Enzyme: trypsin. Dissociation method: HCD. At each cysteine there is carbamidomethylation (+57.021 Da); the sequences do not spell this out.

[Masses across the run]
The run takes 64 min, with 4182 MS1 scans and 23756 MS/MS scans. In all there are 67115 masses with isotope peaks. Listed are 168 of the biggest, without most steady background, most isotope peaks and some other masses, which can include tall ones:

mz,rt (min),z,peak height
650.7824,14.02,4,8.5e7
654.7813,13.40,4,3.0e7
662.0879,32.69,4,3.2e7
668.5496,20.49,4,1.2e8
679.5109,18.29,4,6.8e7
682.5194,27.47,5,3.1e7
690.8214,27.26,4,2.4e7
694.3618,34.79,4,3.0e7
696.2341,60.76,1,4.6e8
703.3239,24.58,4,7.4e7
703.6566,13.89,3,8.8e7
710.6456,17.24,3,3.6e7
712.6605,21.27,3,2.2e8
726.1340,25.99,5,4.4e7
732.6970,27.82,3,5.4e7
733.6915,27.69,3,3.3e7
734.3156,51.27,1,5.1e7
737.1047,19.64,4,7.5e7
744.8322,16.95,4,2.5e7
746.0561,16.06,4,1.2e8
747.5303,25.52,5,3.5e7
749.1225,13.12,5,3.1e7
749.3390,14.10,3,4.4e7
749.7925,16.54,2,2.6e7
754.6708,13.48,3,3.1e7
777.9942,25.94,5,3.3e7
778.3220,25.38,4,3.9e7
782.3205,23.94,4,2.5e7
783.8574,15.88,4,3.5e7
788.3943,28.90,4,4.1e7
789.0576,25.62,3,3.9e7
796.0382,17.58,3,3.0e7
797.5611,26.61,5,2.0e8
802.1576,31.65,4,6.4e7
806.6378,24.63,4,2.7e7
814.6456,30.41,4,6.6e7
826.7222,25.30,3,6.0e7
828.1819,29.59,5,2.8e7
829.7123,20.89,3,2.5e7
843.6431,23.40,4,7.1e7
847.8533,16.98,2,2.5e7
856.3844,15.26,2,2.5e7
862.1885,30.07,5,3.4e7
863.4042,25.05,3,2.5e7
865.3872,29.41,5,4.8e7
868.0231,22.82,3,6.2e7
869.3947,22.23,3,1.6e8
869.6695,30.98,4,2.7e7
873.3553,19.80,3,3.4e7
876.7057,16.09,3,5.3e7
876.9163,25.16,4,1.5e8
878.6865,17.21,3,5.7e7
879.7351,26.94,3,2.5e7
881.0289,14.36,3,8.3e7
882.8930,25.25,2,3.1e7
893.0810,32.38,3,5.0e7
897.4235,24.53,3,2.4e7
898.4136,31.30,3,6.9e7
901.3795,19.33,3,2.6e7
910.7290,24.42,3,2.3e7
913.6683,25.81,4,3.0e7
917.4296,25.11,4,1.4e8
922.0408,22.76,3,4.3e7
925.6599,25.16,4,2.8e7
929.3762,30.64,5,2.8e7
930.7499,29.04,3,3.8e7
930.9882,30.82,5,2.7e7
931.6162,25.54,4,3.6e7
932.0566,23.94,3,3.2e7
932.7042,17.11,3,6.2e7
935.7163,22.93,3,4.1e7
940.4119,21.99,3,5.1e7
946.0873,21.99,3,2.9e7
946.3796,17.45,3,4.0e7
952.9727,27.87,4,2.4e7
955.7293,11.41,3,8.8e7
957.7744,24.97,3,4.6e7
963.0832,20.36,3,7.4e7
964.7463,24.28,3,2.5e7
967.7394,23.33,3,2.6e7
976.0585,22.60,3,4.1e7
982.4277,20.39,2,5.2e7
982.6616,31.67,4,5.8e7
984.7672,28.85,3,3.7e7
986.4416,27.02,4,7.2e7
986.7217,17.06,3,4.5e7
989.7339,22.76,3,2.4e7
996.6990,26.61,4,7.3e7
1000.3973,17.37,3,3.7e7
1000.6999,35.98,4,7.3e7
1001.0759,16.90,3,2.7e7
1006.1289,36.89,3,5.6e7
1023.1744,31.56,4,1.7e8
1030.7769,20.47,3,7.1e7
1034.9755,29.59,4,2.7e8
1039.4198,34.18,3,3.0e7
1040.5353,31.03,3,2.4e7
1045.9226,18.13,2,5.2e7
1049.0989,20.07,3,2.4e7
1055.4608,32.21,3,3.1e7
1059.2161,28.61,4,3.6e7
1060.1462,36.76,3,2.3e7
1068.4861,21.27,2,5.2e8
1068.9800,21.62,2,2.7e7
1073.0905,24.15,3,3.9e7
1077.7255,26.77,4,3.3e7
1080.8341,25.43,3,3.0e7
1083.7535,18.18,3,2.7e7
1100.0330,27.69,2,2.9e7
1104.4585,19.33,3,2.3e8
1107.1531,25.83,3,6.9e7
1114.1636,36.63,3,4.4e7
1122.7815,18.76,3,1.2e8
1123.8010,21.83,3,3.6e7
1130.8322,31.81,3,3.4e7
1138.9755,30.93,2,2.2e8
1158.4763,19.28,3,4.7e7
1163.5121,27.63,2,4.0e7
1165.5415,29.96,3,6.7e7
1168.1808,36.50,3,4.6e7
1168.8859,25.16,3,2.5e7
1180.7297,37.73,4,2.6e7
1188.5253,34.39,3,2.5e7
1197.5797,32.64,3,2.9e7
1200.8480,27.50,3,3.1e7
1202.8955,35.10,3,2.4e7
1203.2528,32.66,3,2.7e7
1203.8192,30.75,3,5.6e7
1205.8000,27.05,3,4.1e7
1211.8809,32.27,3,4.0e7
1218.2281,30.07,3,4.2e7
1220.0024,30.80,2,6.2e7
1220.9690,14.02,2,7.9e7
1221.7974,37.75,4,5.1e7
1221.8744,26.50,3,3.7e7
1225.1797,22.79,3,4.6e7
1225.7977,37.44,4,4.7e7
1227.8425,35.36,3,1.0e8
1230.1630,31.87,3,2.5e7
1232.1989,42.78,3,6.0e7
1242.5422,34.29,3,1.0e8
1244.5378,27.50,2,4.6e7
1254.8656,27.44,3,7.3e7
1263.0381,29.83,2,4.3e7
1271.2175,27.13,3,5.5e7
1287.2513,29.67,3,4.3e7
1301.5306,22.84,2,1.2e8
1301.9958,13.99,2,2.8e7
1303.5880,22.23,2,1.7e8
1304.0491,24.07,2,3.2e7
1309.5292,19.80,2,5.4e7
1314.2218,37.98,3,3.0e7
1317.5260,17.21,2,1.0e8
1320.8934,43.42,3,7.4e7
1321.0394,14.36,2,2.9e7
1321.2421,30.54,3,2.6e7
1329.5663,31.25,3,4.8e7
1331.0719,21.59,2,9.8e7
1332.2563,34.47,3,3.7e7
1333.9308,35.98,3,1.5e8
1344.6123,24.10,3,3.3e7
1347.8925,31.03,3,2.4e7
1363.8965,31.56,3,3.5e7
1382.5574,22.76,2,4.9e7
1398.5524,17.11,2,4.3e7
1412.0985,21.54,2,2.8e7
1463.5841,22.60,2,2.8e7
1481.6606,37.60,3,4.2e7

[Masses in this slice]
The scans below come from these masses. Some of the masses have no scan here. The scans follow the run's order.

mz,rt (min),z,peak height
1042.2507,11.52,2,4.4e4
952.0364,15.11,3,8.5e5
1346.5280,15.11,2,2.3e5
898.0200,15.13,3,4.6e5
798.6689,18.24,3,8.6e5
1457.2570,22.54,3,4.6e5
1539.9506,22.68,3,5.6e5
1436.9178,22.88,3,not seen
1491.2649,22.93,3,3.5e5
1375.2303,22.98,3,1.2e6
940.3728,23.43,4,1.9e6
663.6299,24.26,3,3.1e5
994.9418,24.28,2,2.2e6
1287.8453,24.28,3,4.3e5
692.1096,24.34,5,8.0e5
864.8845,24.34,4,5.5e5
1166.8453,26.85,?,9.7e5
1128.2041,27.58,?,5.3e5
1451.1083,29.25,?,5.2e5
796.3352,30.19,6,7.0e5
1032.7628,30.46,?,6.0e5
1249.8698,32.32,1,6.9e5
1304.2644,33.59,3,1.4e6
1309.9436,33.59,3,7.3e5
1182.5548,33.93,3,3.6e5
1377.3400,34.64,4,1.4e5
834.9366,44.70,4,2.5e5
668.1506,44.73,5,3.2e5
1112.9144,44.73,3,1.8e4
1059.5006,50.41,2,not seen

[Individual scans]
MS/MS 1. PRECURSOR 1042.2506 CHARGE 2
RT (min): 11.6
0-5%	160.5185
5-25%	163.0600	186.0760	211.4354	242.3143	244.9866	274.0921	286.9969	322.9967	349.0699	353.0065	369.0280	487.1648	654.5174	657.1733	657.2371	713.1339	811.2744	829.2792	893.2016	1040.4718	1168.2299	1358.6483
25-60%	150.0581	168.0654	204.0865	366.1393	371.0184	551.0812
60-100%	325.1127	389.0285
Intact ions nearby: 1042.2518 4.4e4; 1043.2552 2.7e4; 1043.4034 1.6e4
Assignments: nothing assigned
Ranked matches: unidentified

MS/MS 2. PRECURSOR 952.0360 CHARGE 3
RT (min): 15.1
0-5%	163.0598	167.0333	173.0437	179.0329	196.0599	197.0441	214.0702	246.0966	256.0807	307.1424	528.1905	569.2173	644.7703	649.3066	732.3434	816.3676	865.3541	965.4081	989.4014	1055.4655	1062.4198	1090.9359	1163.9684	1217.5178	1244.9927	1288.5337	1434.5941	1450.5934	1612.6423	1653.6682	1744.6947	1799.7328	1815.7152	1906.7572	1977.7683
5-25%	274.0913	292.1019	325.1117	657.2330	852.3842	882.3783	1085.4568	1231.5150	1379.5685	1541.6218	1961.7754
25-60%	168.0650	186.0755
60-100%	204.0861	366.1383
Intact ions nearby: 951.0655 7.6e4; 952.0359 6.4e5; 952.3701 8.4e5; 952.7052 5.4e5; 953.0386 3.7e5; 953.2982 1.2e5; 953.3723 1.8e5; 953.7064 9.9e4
Assignments: nothing assigned
Ranked matches: unknown

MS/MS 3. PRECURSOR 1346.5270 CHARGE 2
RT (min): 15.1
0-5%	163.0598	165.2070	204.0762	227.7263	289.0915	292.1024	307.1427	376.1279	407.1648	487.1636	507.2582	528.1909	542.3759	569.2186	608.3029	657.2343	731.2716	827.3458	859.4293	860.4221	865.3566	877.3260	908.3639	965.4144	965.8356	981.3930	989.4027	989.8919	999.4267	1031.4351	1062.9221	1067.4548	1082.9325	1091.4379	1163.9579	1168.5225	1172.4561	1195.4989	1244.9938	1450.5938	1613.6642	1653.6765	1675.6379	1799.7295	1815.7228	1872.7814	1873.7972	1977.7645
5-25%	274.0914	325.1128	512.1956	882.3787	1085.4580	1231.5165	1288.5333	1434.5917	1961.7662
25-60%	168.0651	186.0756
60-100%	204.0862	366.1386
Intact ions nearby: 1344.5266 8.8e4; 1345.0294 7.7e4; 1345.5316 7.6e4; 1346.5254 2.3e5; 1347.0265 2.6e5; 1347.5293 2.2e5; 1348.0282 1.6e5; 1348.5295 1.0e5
Assignments:
oxonium HexNAc-2H2O: 168.0651
oxonium HexNAc-H2O: 186.0756
oxonium HexNAc: 204.0862
y2: 307.1427
oxonium HexHexNAc: 366.1386
b3: 376.1279
y4: 507.2582
oxonium HexHexNAcFuc: 512.1956
oxonium Hex2HexNAc: 528.1909
y5: 608.3029
Y0: 882.3787
Y1: 1085.4580
Y1+Fuc: 1231.5165
Y2: 1288.5333
Y2+Fuc: 1434.5917
Y3: 1450.5938
Ranked matches:
1. CNTSLCK plus an N-glycan near 1810 Da; its composition is open (prob. 90%)

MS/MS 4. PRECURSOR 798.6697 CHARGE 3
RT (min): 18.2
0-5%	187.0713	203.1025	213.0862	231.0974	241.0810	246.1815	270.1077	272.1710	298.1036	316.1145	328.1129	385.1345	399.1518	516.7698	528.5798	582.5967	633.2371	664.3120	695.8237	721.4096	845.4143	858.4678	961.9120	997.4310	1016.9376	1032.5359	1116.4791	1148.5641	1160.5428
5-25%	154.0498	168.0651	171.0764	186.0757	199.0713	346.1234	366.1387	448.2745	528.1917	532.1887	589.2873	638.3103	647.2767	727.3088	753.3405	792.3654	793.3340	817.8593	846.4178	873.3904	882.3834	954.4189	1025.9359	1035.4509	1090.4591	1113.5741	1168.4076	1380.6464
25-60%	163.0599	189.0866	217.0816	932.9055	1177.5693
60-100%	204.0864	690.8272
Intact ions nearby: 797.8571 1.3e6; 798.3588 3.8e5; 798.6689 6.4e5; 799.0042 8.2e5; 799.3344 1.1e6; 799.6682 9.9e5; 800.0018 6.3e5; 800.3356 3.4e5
Assignments: nothing assigned
Ranked matches: none found

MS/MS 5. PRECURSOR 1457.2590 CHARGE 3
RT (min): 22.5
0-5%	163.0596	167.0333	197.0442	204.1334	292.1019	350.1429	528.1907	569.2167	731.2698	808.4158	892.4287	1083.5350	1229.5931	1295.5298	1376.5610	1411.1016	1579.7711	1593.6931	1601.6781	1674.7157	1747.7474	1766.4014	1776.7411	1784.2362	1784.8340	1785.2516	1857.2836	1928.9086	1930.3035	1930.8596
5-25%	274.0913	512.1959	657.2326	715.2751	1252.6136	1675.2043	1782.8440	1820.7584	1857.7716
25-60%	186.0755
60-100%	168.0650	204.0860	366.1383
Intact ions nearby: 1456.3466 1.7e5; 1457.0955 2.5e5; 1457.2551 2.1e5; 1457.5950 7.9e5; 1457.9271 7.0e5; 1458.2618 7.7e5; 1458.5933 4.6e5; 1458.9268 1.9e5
Assignments: nothing assigned
Ranked matches: not identified

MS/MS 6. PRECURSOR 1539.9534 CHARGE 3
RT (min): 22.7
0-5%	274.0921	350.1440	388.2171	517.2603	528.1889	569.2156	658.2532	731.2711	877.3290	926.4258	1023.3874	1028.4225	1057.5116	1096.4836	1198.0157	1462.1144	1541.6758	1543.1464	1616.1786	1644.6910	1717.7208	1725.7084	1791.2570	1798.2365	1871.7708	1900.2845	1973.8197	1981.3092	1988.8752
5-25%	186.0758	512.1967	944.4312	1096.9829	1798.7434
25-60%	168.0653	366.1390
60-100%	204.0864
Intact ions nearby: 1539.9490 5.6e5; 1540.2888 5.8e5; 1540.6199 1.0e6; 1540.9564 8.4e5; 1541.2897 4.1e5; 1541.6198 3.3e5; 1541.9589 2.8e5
Assignments:
oxonium HexNAc-2H2O: 168.0653
oxonium HexNAc-H2O: 186.0758
oxonium HexNAc: 204.0864
oxonium HexHexNAc: 366.1390
y4: 388.2171
oxonium HexHexNAcFuc: 512.1967
y5: 517.2603
oxonium Hex2HexNAc: 528.1889
y9-H2O: 926.4258
y9: 944.4312
b9-NH3: 1028.4225
y10: 1057.5116
Y1(2+): 1096.4836
Y1(2+) 13C: 1096.9829
Y2(2+): 1198.0157
Y0: 1988.8752
Ranked matches:
1. WNNTGCQALPSQDEGPSK plus an N-glycan near 2629 Da; its composition is open (prob. 90%)

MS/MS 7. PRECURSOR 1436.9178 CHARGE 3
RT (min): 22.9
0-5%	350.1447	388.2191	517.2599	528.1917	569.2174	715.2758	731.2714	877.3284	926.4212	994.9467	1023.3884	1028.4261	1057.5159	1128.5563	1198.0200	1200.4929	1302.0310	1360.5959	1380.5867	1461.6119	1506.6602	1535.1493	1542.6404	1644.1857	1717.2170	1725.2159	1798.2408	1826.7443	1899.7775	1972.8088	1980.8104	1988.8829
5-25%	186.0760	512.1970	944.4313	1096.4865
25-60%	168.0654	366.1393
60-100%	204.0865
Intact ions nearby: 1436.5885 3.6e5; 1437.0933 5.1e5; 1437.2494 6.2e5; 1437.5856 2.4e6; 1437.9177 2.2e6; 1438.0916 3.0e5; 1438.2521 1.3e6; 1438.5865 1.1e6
Assignments:
oxonium HexNAc-2H2O: 168.0654
oxonium HexNAc-H2O: 186.0760
oxonium HexNAc: 204.0865
oxonium HexHexNAc: 366.1393
y4: 388.2191
y5: 517.2599
oxonium Hex2HexNAc: 528.1917
y9-H2O: 926.4212
y9: 944.4313
Y0(2+): 994.9467
b9-NH3: 1028.4261
y10: 1057.5159
Y1(2+): 1096.4865
y11: 1128.5563
Y2(2+): 1198.0200
Y0: 1988.8829
Ranked matches:
1. WNNTGCQALPSQDEGPSK with an N-glycan of about 2320 Da, composition not settled (prob. 90%)

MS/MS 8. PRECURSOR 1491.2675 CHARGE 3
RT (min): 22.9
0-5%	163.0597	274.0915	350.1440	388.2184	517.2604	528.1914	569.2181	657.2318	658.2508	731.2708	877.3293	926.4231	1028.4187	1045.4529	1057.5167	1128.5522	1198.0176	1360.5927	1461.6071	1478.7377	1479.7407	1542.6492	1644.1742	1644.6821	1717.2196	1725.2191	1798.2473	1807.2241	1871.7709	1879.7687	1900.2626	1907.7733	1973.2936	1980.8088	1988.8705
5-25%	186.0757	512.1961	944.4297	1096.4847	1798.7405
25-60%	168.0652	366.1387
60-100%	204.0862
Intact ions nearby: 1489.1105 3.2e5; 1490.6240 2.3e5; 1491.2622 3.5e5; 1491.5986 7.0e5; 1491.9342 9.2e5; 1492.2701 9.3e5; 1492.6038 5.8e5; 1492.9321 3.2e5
Assignments:
oxonium HexNAc-2H2O: 168.0652
oxonium HexNAc-H2O: 186.0757
oxonium HexNAc: 204.0862
oxonium HexHexNAc: 366.1387
y4: 388.2184
oxonium HexHexNAcFuc: 512.1961
y5: 517.2604
oxonium Hex2HexNAc: 528.1914
y9-H2O: 926.4231
y9: 944.4297
b9-NH3: 1028.4187
b9: 1045.4529
y10: 1057.5167
Y1(2+): 1096.4847
y11: 1128.5522
Y2(2+): 1198.0176
Y0: 1988.8705
Ranked matches:
1. WNNTGCQALPSQDEGPSK with an N-glycan of about 2483 Da, composition not settled (prob. 90%)

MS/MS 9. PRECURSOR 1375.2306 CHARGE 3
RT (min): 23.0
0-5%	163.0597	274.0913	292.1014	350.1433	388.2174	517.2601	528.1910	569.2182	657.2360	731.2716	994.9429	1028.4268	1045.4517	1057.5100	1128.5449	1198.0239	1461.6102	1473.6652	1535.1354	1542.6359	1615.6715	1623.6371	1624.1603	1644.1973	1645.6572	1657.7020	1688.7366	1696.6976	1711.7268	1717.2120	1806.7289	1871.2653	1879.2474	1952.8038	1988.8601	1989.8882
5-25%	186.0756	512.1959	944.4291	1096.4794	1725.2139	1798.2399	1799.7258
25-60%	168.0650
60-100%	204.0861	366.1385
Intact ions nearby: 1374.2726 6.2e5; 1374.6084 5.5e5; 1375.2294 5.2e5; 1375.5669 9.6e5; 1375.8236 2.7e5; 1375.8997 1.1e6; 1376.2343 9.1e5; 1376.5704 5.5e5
Assignments:
oxonium HexNAc-2H2O: 168.0650
oxonium HexNAc-H2O: 186.0756
oxonium HexNAc: 204.0861
oxonium HexHexNAc: 366.1385
y4: 388.2174
oxonium HexHexNAcFuc: 512.1959
y5: 517.2601
oxonium Hex2HexNAc: 528.1910
y9: 944.4291
Y0(2+): 994.9429
b9-NH3: 1028.4268
b9: 1045.4517
y10: 1057.5100
Y1(2+): 1096.4794
y11: 1128.5449
Y2(2+): 1198.0239
y14: 1473.6652
y16: 1688.7366
Y0: 1988.8601
Ranked matches:
1. WNNTGCQALPSQDEGPSK with an N-glycan of about 2134 Da, composition not settled, taking the precursor as the M+1 isotope peak (prob. 90%)

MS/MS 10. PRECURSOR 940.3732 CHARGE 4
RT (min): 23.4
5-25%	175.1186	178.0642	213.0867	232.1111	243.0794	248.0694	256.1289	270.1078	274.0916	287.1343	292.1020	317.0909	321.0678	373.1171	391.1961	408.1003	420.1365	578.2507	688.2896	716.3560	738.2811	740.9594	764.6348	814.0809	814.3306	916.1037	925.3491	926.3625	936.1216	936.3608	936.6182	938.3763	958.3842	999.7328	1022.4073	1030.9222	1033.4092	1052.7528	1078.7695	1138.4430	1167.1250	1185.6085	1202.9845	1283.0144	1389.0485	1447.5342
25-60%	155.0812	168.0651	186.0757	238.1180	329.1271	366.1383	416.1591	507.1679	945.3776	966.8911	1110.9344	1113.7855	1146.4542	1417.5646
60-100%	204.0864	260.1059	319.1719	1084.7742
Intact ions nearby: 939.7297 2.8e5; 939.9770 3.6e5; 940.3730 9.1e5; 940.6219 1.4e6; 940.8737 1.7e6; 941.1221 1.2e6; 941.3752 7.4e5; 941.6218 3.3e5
Assignments:
internal PG: 155.0812
y1: 175.1186
internal PD: 213.0867
a2: 232.1111
internal PGT-H2O: 238.1180
internal CS: 248.0694
internal PGT: 256.1289
b2: 260.1059
internal GPD: 270.1078
y3: 319.1719
internal CC: 321.0678
internal PDC: 373.1171
internal CCS: 408.1003
b3: 420.1365
b4: 507.1679
y6: 578.2507
y7: 738.2811
y21(3+): 740.9594
y22(3+): 764.6348
b8: 925.3491
y26(3+): 926.3625
p-NH3(4+): 936.1216
y18(2+): 938.3763
y27(3+): 945.3776
y19-NH3(2+): 958.3842
y19(2+): 966.8911
y28(3+): 999.7328
y20-NH3(2+): 1022.4073
y20(2+): 1030.9222
y29(3+): 1033.4092
y31(3+): 1084.7742
y21(2+): 1110.9344
y32(3+): 1113.7855
y22(2+): 1146.4542
y33(3+): 1167.1250
y23(2+): 1202.9845
y24(2+): 1283.0144
y26(2+): 1389.0485
y27(2+): 1417.5646
y14: 1447.5342
Ranked matches:
1. VCCSPGTYGPDCLACQGGSQRPCSGNGHCSGDGSR (prob. 99%)

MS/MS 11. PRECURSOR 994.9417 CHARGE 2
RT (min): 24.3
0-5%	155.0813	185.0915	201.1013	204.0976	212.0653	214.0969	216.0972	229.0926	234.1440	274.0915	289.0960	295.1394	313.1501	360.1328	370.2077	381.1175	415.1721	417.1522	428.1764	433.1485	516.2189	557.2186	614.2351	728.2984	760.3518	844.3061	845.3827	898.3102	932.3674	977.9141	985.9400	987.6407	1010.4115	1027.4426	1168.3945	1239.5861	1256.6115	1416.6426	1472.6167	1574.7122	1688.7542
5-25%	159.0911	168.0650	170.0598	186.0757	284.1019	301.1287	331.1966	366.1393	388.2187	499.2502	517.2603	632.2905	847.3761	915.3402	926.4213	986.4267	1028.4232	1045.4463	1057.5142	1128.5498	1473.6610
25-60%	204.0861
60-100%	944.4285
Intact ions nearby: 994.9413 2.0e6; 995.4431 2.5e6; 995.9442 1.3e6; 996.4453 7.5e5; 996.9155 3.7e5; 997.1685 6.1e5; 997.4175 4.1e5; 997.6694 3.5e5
Assignments:
internal GP: 155.0813
Imm-W: 159.0911
internal PS: 185.0915
internal NT: 216.0972
internal NN: 229.0926
y2: 234.1440
b2-NH3: 284.1019
internal CQ: 289.0960
internal PSQ-H2O: 295.1394
b2: 301.1287
internal PSQ: 313.1501
y3: 331.1966
internal CQA: 360.1328
y4-H2O: 370.2077
y4: 388.2187
b3: 415.1721
internal GCQA: 417.1522
internal PSQD: 428.1764
internal NTGC: 433.1485
y5-H2O: 499.2502
b4: 516.2189
y5: 517.2603
internal PSQDE: 557.2186
y6: 632.2905
y7: 760.3518
b7-NH3: 844.3061
y8: 847.3761
b8-NH3: 915.3402
y9-H2O: 926.4213
b8: 932.3674
y9: 944.4285
p-H2O(2+): 985.9400
p-NH3(2+): 986.4267
b9-H2O: 1027.4426
b9-NH3: 1028.4232
b9: 1045.4463
y10: 1057.5142
y11: 1128.5498
y12-NH3: 1239.5861
y12: 1256.6115
y13: 1416.6426
b13: 1472.6167
y14: 1473.6610
y15: 1574.7122
y16: 1688.7542
Ranked matches:
1. WNNTGCQALPSQDEGPSK (prob. 99%)

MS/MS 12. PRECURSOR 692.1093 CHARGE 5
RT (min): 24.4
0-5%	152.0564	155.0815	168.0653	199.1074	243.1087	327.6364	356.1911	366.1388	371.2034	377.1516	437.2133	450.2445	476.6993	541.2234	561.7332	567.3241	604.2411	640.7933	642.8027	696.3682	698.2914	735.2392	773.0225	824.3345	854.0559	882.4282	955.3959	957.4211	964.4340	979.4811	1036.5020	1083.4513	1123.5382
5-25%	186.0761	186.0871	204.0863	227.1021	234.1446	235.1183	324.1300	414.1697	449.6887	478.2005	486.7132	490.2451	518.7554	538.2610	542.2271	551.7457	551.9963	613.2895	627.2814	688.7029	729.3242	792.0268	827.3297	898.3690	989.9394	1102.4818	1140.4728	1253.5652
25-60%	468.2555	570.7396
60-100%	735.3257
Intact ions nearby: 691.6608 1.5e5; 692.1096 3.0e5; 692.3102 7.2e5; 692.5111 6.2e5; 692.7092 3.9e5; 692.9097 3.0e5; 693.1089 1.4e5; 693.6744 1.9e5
Assignments:
internal GP: 155.0815
internal GQ: 186.0871
internal PE-CO: 199.1074
internal PE: 227.1021
y2: 234.1446
internal PH: 235.1183
internal GQG: 243.1087
b3: 324.1300
internal GQGI: 356.1911
y3: 371.2034
b7(2+): 414.1697
b4: 437.2133
b8(2+): 449.6887
y4-H2O: 450.2445
y4: 468.2555
b9(2+): 478.2005
y9(2+): 490.2451
y10(2+): 518.7554
b5: 538.2610
b10(2+): 542.2271
b11-H2O(2+): 561.7332
y5: 567.3241
b11(2+): 570.7396
b12(2+): 627.2814
p-NH3(5+): 688.7029
y6: 696.3682
b6: 698.2914
y21(3+): 735.3257
y22(3+): 773.0225
y23(3+): 792.0268
b7: 827.3297
y8: 882.4282
b8: 898.3690
b9: 955.3959
y9: 979.4811
y10: 1036.5020
b10: 1083.4513
y21(2+): 1102.4818
y11: 1123.5382
b11: 1140.4728
b12: 1253.5652
Ranked matches:
1. DAHLTCEAGQGIPEGTCHAAQESGPGEEVPHSK (prob. 99%)

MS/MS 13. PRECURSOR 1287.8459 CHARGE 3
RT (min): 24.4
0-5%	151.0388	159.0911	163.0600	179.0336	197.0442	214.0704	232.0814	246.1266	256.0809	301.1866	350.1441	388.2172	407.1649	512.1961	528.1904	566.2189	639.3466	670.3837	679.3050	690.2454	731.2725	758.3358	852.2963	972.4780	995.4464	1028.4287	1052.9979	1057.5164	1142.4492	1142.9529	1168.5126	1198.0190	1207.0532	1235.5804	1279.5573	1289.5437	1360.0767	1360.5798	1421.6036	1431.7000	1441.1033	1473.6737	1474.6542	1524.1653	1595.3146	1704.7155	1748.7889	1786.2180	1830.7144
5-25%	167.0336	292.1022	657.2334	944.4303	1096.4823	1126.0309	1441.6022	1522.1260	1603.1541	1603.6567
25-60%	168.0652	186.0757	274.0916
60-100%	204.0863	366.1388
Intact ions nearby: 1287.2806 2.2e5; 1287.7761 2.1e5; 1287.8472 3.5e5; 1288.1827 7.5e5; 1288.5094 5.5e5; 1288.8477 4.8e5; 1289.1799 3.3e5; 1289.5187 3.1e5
Assignments:
Imm-W: 159.0911
oxonium HexNAc-2H2O: 168.0652
oxonium HexNAc-H2O: 186.0757
oxonium HexNAc: 204.0863
oxonium NeuAc-H2O: 274.0916
oxonium NeuAc: 292.1022
oxonium HexHexNAc: 366.1388
y4: 388.2172
oxonium Hex2HexNAc: 528.1904
oxonium HexHexNAcNeuAc: 657.2334
y9: 944.4303
b9-NH3: 1028.4287
y10: 1057.5164
Y1(2+): 1096.4823
Y2(2+): 1198.0190
Y4(2+): 1360.0767
Y4(2+) 13C: 1360.5798
Y5(2+): 1441.1033
Y5(2+) 13C: 1441.6022
y14: 1473.6737
Ranked matches:
1. WNNTGCQALPSQDEGPSK carrying about 1873 Da of N-glycan of unsettled composition (prob. 90%)

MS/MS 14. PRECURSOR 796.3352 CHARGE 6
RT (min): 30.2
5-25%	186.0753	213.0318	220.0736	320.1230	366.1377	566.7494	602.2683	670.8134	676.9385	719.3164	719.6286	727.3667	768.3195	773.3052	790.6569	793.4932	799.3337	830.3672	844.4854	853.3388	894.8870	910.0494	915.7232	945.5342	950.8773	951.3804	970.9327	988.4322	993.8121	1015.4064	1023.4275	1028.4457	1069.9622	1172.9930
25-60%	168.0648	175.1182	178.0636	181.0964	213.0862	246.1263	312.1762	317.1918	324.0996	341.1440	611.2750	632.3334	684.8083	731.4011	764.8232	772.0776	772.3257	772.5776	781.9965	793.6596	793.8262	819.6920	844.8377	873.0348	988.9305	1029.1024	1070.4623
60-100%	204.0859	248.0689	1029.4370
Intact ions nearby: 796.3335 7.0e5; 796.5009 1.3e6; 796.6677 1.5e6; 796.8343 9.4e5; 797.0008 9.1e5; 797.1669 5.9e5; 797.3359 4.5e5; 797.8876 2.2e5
Assignments:
y1: 175.1182
y3: 317.1918
b2: 324.0996
internal PDQ: 341.1440
b10-H2O(2+): 566.7494
b11-H2O(2+): 602.2683
b11(2+): 611.2750
y6: 632.3334
b17(3+): 676.9385
b12(2+): 684.8083
b18(3+): 719.6286
y7: 731.4011
b13(2+): 764.8232
y20(3+): 781.9965
p-NH3(6+): 793.4932
p-NH3(6+) 13C: 793.6596
p-NH3(6+) 13C2: 793.8262
y21(3+): 819.6920
y8: 844.4854
b14(2+): 844.8377
b7: 853.3388
y22(3+): 873.0348
y23(3+): 915.7232
y9: 945.5342
b16(2+): 950.8773
b16(2+) 13C: 951.3804
y17(2+): 970.9327
y18(2+): 1028.4457
y26(3+): 1029.1024
y26(3+) 13C: 1029.4370
Ranked matches:
1. YCPAHHSPLSAFCCPDQQCICQDCCQEHSGHTIVSLDAAR (prob. 90%)

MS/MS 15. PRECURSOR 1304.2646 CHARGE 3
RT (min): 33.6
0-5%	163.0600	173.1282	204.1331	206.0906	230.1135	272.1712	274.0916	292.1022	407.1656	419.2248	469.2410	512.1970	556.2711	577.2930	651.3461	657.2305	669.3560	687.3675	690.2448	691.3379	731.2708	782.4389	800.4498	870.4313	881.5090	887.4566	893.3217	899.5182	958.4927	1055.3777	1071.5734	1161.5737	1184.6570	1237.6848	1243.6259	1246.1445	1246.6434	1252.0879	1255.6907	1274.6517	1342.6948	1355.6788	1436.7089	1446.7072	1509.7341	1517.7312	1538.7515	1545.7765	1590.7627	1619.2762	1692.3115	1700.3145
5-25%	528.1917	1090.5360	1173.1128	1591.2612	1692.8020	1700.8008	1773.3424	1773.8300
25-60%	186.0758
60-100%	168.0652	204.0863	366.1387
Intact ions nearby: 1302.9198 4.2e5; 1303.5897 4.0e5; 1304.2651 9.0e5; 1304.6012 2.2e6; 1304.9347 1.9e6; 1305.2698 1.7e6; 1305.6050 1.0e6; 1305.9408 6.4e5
Assignments:
oxonium HexNAc-2H2O: 168.0652
a2: 173.1282
oxonium HexNAc-H2O: 186.0758
oxonium HexNAc: 204.0863
y2: 204.1331
internal TQ: 230.1135
oxonium HexHexNAc: 366.1387
y4: 419.2248
b5-H2O: 469.2410
oxonium HexHexNAcFuc: 512.1970
oxonium Hex2HexNAc: 528.1917
b6-H2O: 556.2711
y6: 577.2930
b7-H2O: 669.3560
b7: 687.3675
y7: 691.3379
b8-H2O: 782.4389
b8: 800.4498
y9-NH3: 870.4313
b9-H2O: 881.5090
y9: 887.4566
b9: 899.5182
y10: 958.4927
b11: 1071.5734
Y1(2+): 1173.1128
b12: 1184.6570
b13-H2O: 1237.6848
y13: 1243.6259
Y1+Fuc(2+): 1246.1445
Y1+Fuc(2+) 13C: 1246.6434
b13: 1255.6907
Y2(2+): 1274.6517
y14: 1342.6948
Y3(2+): 1355.6788
Y4(2+): 1436.7089
Y5(2+): 1517.7312
Ranked matches:
1. SLTQGSLIVGDLAPVNGTSQGK carrying about 1769 Da of N-glycan of unsettled composition (prob. 90%)

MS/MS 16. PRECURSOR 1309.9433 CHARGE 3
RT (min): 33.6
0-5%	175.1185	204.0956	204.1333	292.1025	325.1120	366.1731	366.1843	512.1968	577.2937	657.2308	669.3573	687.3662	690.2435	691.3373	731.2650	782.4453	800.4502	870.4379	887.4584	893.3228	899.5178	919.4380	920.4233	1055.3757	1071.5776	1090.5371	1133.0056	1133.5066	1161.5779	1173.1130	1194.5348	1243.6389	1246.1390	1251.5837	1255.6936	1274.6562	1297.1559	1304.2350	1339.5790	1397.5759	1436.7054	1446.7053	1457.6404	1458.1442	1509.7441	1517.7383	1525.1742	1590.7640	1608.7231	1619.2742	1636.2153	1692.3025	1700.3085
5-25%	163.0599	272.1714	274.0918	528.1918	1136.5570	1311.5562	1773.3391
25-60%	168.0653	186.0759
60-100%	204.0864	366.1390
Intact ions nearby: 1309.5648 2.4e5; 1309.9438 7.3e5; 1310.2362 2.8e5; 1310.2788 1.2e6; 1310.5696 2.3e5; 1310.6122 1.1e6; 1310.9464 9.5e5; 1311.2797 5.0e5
Assignments:
oxonium HexNAc-2H2O: 168.0653
oxonium HexNAc-H2O: 186.0759
oxonium HexNAc: 204.0864
y2: 204.1333
oxonium HexHexNAc: 366.1390
oxonium Hex2HexNAc: 528.1918
y6: 577.2937
b7-H2O: 669.3573
b7: 687.3662
y7: 691.3373
b8-H2O: 782.4453
b8: 800.4502
y9-NH3: 870.4379
y9: 887.4584
b9: 899.5178
b11: 1071.5776
Y1(2+): 1173.1130
y13: 1243.6389
b13: 1255.6936
Y2(2+): 1274.6562
Y4(2+): 1436.7054
Y5(2+): 1517.7383
Ranked matches:
1. SLTQGSLIVGDLAPVNGTSQGK plus an N-glycan near 1785 Da; its composition is open, taking the precursor as the M+1 isotope peak (prob. 90%)

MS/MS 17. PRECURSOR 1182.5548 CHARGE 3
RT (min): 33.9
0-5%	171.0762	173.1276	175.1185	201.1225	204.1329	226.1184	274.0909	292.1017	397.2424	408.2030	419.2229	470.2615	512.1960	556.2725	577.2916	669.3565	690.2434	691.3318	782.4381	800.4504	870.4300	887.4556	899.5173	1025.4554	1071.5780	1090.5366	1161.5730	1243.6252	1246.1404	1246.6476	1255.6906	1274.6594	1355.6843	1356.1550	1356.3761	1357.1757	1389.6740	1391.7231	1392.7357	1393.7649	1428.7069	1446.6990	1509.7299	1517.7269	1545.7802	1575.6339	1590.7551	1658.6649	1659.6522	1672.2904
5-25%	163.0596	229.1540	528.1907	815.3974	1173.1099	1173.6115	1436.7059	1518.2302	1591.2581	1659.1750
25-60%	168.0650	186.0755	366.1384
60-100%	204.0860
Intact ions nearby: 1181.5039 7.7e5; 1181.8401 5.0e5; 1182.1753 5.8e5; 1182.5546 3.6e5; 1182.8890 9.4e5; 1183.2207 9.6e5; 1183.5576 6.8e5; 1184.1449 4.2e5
Assignments:
oxonium HexNAc-2H2O: 168.0650
a2: 173.1276
oxonium HexNAc-H2O: 186.0755
b2: 201.1225
oxonium HexNAc: 204.0860
y2: 204.1329
oxonium HexHexNAc: 366.1384
y4: 419.2229
oxonium HexHexNAcFuc: 512.1960
oxonium Hex2HexNAc: 528.1907
b6-H2O: 556.2725
y6: 577.2916
b7-H2O: 669.3565
y7: 691.3318
b8-H2O: 782.4381
b8: 800.4504
y9-NH3: 870.4300
y9: 887.4556
b9: 899.5173
Y1(2+): 1173.1099
Y1(2+) 13C: 1173.6115
y13: 1243.6252
Y1+Fuc(2+): 1246.1404
Y1+Fuc(2+) 13C: 1246.6476
b13: 1255.6906
Y2(2+): 1274.6594
Y3(2+): 1355.6843
Y4(2+): 1436.7059
Y5(2+): 1517.7269
Y5(2+) 13C: 1518.2302
Ranked matches:
1. SLTQGSLIVGDLAPVNGTSQGK plus an N-glycan near 1404 Da; its composition is open (prob. 90%)

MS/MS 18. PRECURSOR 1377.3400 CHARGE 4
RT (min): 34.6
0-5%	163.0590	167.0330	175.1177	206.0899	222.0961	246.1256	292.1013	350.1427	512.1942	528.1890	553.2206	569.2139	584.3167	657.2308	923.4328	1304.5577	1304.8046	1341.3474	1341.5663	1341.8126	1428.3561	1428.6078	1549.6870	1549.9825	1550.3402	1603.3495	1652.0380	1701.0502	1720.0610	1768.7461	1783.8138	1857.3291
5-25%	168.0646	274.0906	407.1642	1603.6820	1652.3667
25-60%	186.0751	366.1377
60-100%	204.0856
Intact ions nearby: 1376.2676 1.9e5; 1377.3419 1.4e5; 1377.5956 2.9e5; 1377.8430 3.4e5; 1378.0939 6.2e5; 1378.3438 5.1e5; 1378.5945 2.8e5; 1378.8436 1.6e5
Assignments: nothing assigned
Ranked matches: no peptide assigned

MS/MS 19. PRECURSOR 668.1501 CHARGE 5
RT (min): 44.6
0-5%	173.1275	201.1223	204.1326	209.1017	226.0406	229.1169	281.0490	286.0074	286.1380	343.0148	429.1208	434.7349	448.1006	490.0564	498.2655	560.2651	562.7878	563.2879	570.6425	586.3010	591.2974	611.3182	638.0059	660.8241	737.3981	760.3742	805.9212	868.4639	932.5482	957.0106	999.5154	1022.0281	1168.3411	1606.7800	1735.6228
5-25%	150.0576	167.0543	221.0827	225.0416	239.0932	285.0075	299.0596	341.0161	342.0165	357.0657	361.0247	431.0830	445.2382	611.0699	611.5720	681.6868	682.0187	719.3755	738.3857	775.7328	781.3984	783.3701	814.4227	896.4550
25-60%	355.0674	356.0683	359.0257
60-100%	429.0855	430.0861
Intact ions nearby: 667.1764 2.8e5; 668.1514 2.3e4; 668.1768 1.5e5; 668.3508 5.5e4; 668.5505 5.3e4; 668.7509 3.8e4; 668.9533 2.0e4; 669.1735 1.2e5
Assignments:
y2: 204.1326
internal VEG: 286.1380
y5: 445.2382
b9(2+): 498.2655
y6: 560.2651
b10(2+): 562.7878
b10(2+) 13C: 563.2879
y17(3+): 570.6425
y12-NH3(2+): 586.3010
b11(2+): 591.2974
y19(3+): 638.0059
y20(3+): 681.6868
y20(3+) 13C: 682.0187
y21(3+): 719.3755
y15(2+): 737.3981
y22(3+): 738.3857
y8: 760.3742
y23(3+): 781.3984
b7: 783.3701
y16(2+): 805.9212
y24(3+): 814.4227
a8: 868.4639
b8: 896.4550
y10-NH3: 999.5154
y20(2+): 1022.0281
Ranked matches:
1. VIHDNFGIVEGLMTTVHAITATQKTVDGPSGK (prob. 90%)

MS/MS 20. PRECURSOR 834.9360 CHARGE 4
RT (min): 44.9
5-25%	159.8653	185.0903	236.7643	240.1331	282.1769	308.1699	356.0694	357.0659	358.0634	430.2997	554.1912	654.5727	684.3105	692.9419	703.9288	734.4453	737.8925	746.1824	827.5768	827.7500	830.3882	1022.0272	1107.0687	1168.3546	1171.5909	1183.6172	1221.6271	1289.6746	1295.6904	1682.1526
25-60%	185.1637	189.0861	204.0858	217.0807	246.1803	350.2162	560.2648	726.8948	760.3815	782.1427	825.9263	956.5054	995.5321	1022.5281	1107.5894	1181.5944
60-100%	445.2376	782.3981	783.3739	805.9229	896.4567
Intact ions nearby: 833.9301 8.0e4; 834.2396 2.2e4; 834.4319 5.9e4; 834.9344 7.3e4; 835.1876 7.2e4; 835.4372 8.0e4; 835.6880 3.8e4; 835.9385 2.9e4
The same neutral mass as scan 19, at another charge and at about the same time. The peaks in common include that scan's b7, b8, y5, y6, y8, y16(2+) and y20(2+).
Assignments:
internal PS: 185.0903
a2: 185.1637
internal VHA: 308.1699
b3: 350.2162
y5: 445.2376
y6: 560.2648
y8: 760.3815
b7: 783.3739
y16(2+): 805.9229
b8: 896.4567
y19(2+): 956.5054
b9: 995.5321
y20(2+): 1022.0272
y20(2+) 13C: 1022.5281
y22(2+): 1107.0687
y23(2+): 1171.5909
b11: 1181.5944
y13: 1289.6746
Ranked matches:
1. VIHDNFGIVEGLMTTVHAITATQKTVDGPSGK (prob. 90%)

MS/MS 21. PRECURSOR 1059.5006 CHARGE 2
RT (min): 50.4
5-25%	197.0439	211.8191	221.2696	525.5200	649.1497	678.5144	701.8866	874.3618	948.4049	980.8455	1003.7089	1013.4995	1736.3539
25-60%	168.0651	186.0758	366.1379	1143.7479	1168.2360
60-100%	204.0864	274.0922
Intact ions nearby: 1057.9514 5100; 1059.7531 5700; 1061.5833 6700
Assignments: nothing assigned
Ranked matches: no confident match

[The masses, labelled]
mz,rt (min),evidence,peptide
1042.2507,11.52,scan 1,no label
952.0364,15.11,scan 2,no label
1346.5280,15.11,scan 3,"CNTSLCK with an N-glycan of about 1810 Da, composition not settled"
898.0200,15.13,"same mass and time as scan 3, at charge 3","CNTSLCK with an N-glycan of about 1810 Da, composition not settled"
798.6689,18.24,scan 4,no label
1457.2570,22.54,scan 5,no label
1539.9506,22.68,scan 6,"WNNTGCQALPSQDEGPSK with an N-glycan of about 2629 Da, composition not settled"
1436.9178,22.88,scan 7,WNNTGCQALPSQDEGPSK carrying about 2320 Da of N-glycan of unsettled composition
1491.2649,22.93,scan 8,"WNNTGCQALPSQDEGPSK, glycosylated (about 2483 Da of glycan, composition uncertain)"
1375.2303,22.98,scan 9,"WNNTGCQALPSQDEGPSK plus an N-glycan near 2134 Da; its composition is open, taking the precursor as the M+1 isotope peak"
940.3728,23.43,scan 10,VCCSPGTYGPDCLACQGGSQRPCSGNGHCSGDGSR
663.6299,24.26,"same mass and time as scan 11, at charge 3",WNNTGCQALPSQDEGPSK
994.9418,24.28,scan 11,WNNTGCQALPSQDEGPSK
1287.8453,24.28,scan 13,"WNNTGCQALPSQDEGPSK, glycosylated (about 1873 Da of glycan, composition uncertain)"
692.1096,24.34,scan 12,DAHLTCEAGQGIPEGTCHAAQESGPGEEVPHSK
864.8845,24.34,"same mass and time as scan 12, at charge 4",DAHLTCEAGQGIPEGTCHAAQESGPGEEVPHSK
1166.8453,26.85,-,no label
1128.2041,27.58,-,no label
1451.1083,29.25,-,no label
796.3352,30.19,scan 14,YCPAHHSPLSAFCCPDQQCICQDCCQEHSGHTIVSLDAAR
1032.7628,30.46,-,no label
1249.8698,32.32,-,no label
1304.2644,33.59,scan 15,"SLTQGSLIVGDLAPVNGTSQGK with an N-glycan of about 1769 Da, composition not settled"
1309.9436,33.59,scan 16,"SLTQGSLIVGDLAPVNGTSQGK, glycosylated (about 1785 Da of glycan, composition uncertain), taking the precursor as the M+1 isotope peak"
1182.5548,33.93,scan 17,"SLTQGSLIVGDLAPVNGTSQGK with an N-glycan of about 1404 Da, composition not settled"
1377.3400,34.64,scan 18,no label
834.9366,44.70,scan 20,VIHDNFGIVEGLMTTVHAITATQKTVDGPSGK
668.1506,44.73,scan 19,VIHDNFGIVEGLMTTVHAITATQKTVDGPSGK
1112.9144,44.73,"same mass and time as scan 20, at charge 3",VIHDNFGIVEGLMTTVHAITATQKTVDGPSGK
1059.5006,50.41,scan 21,no label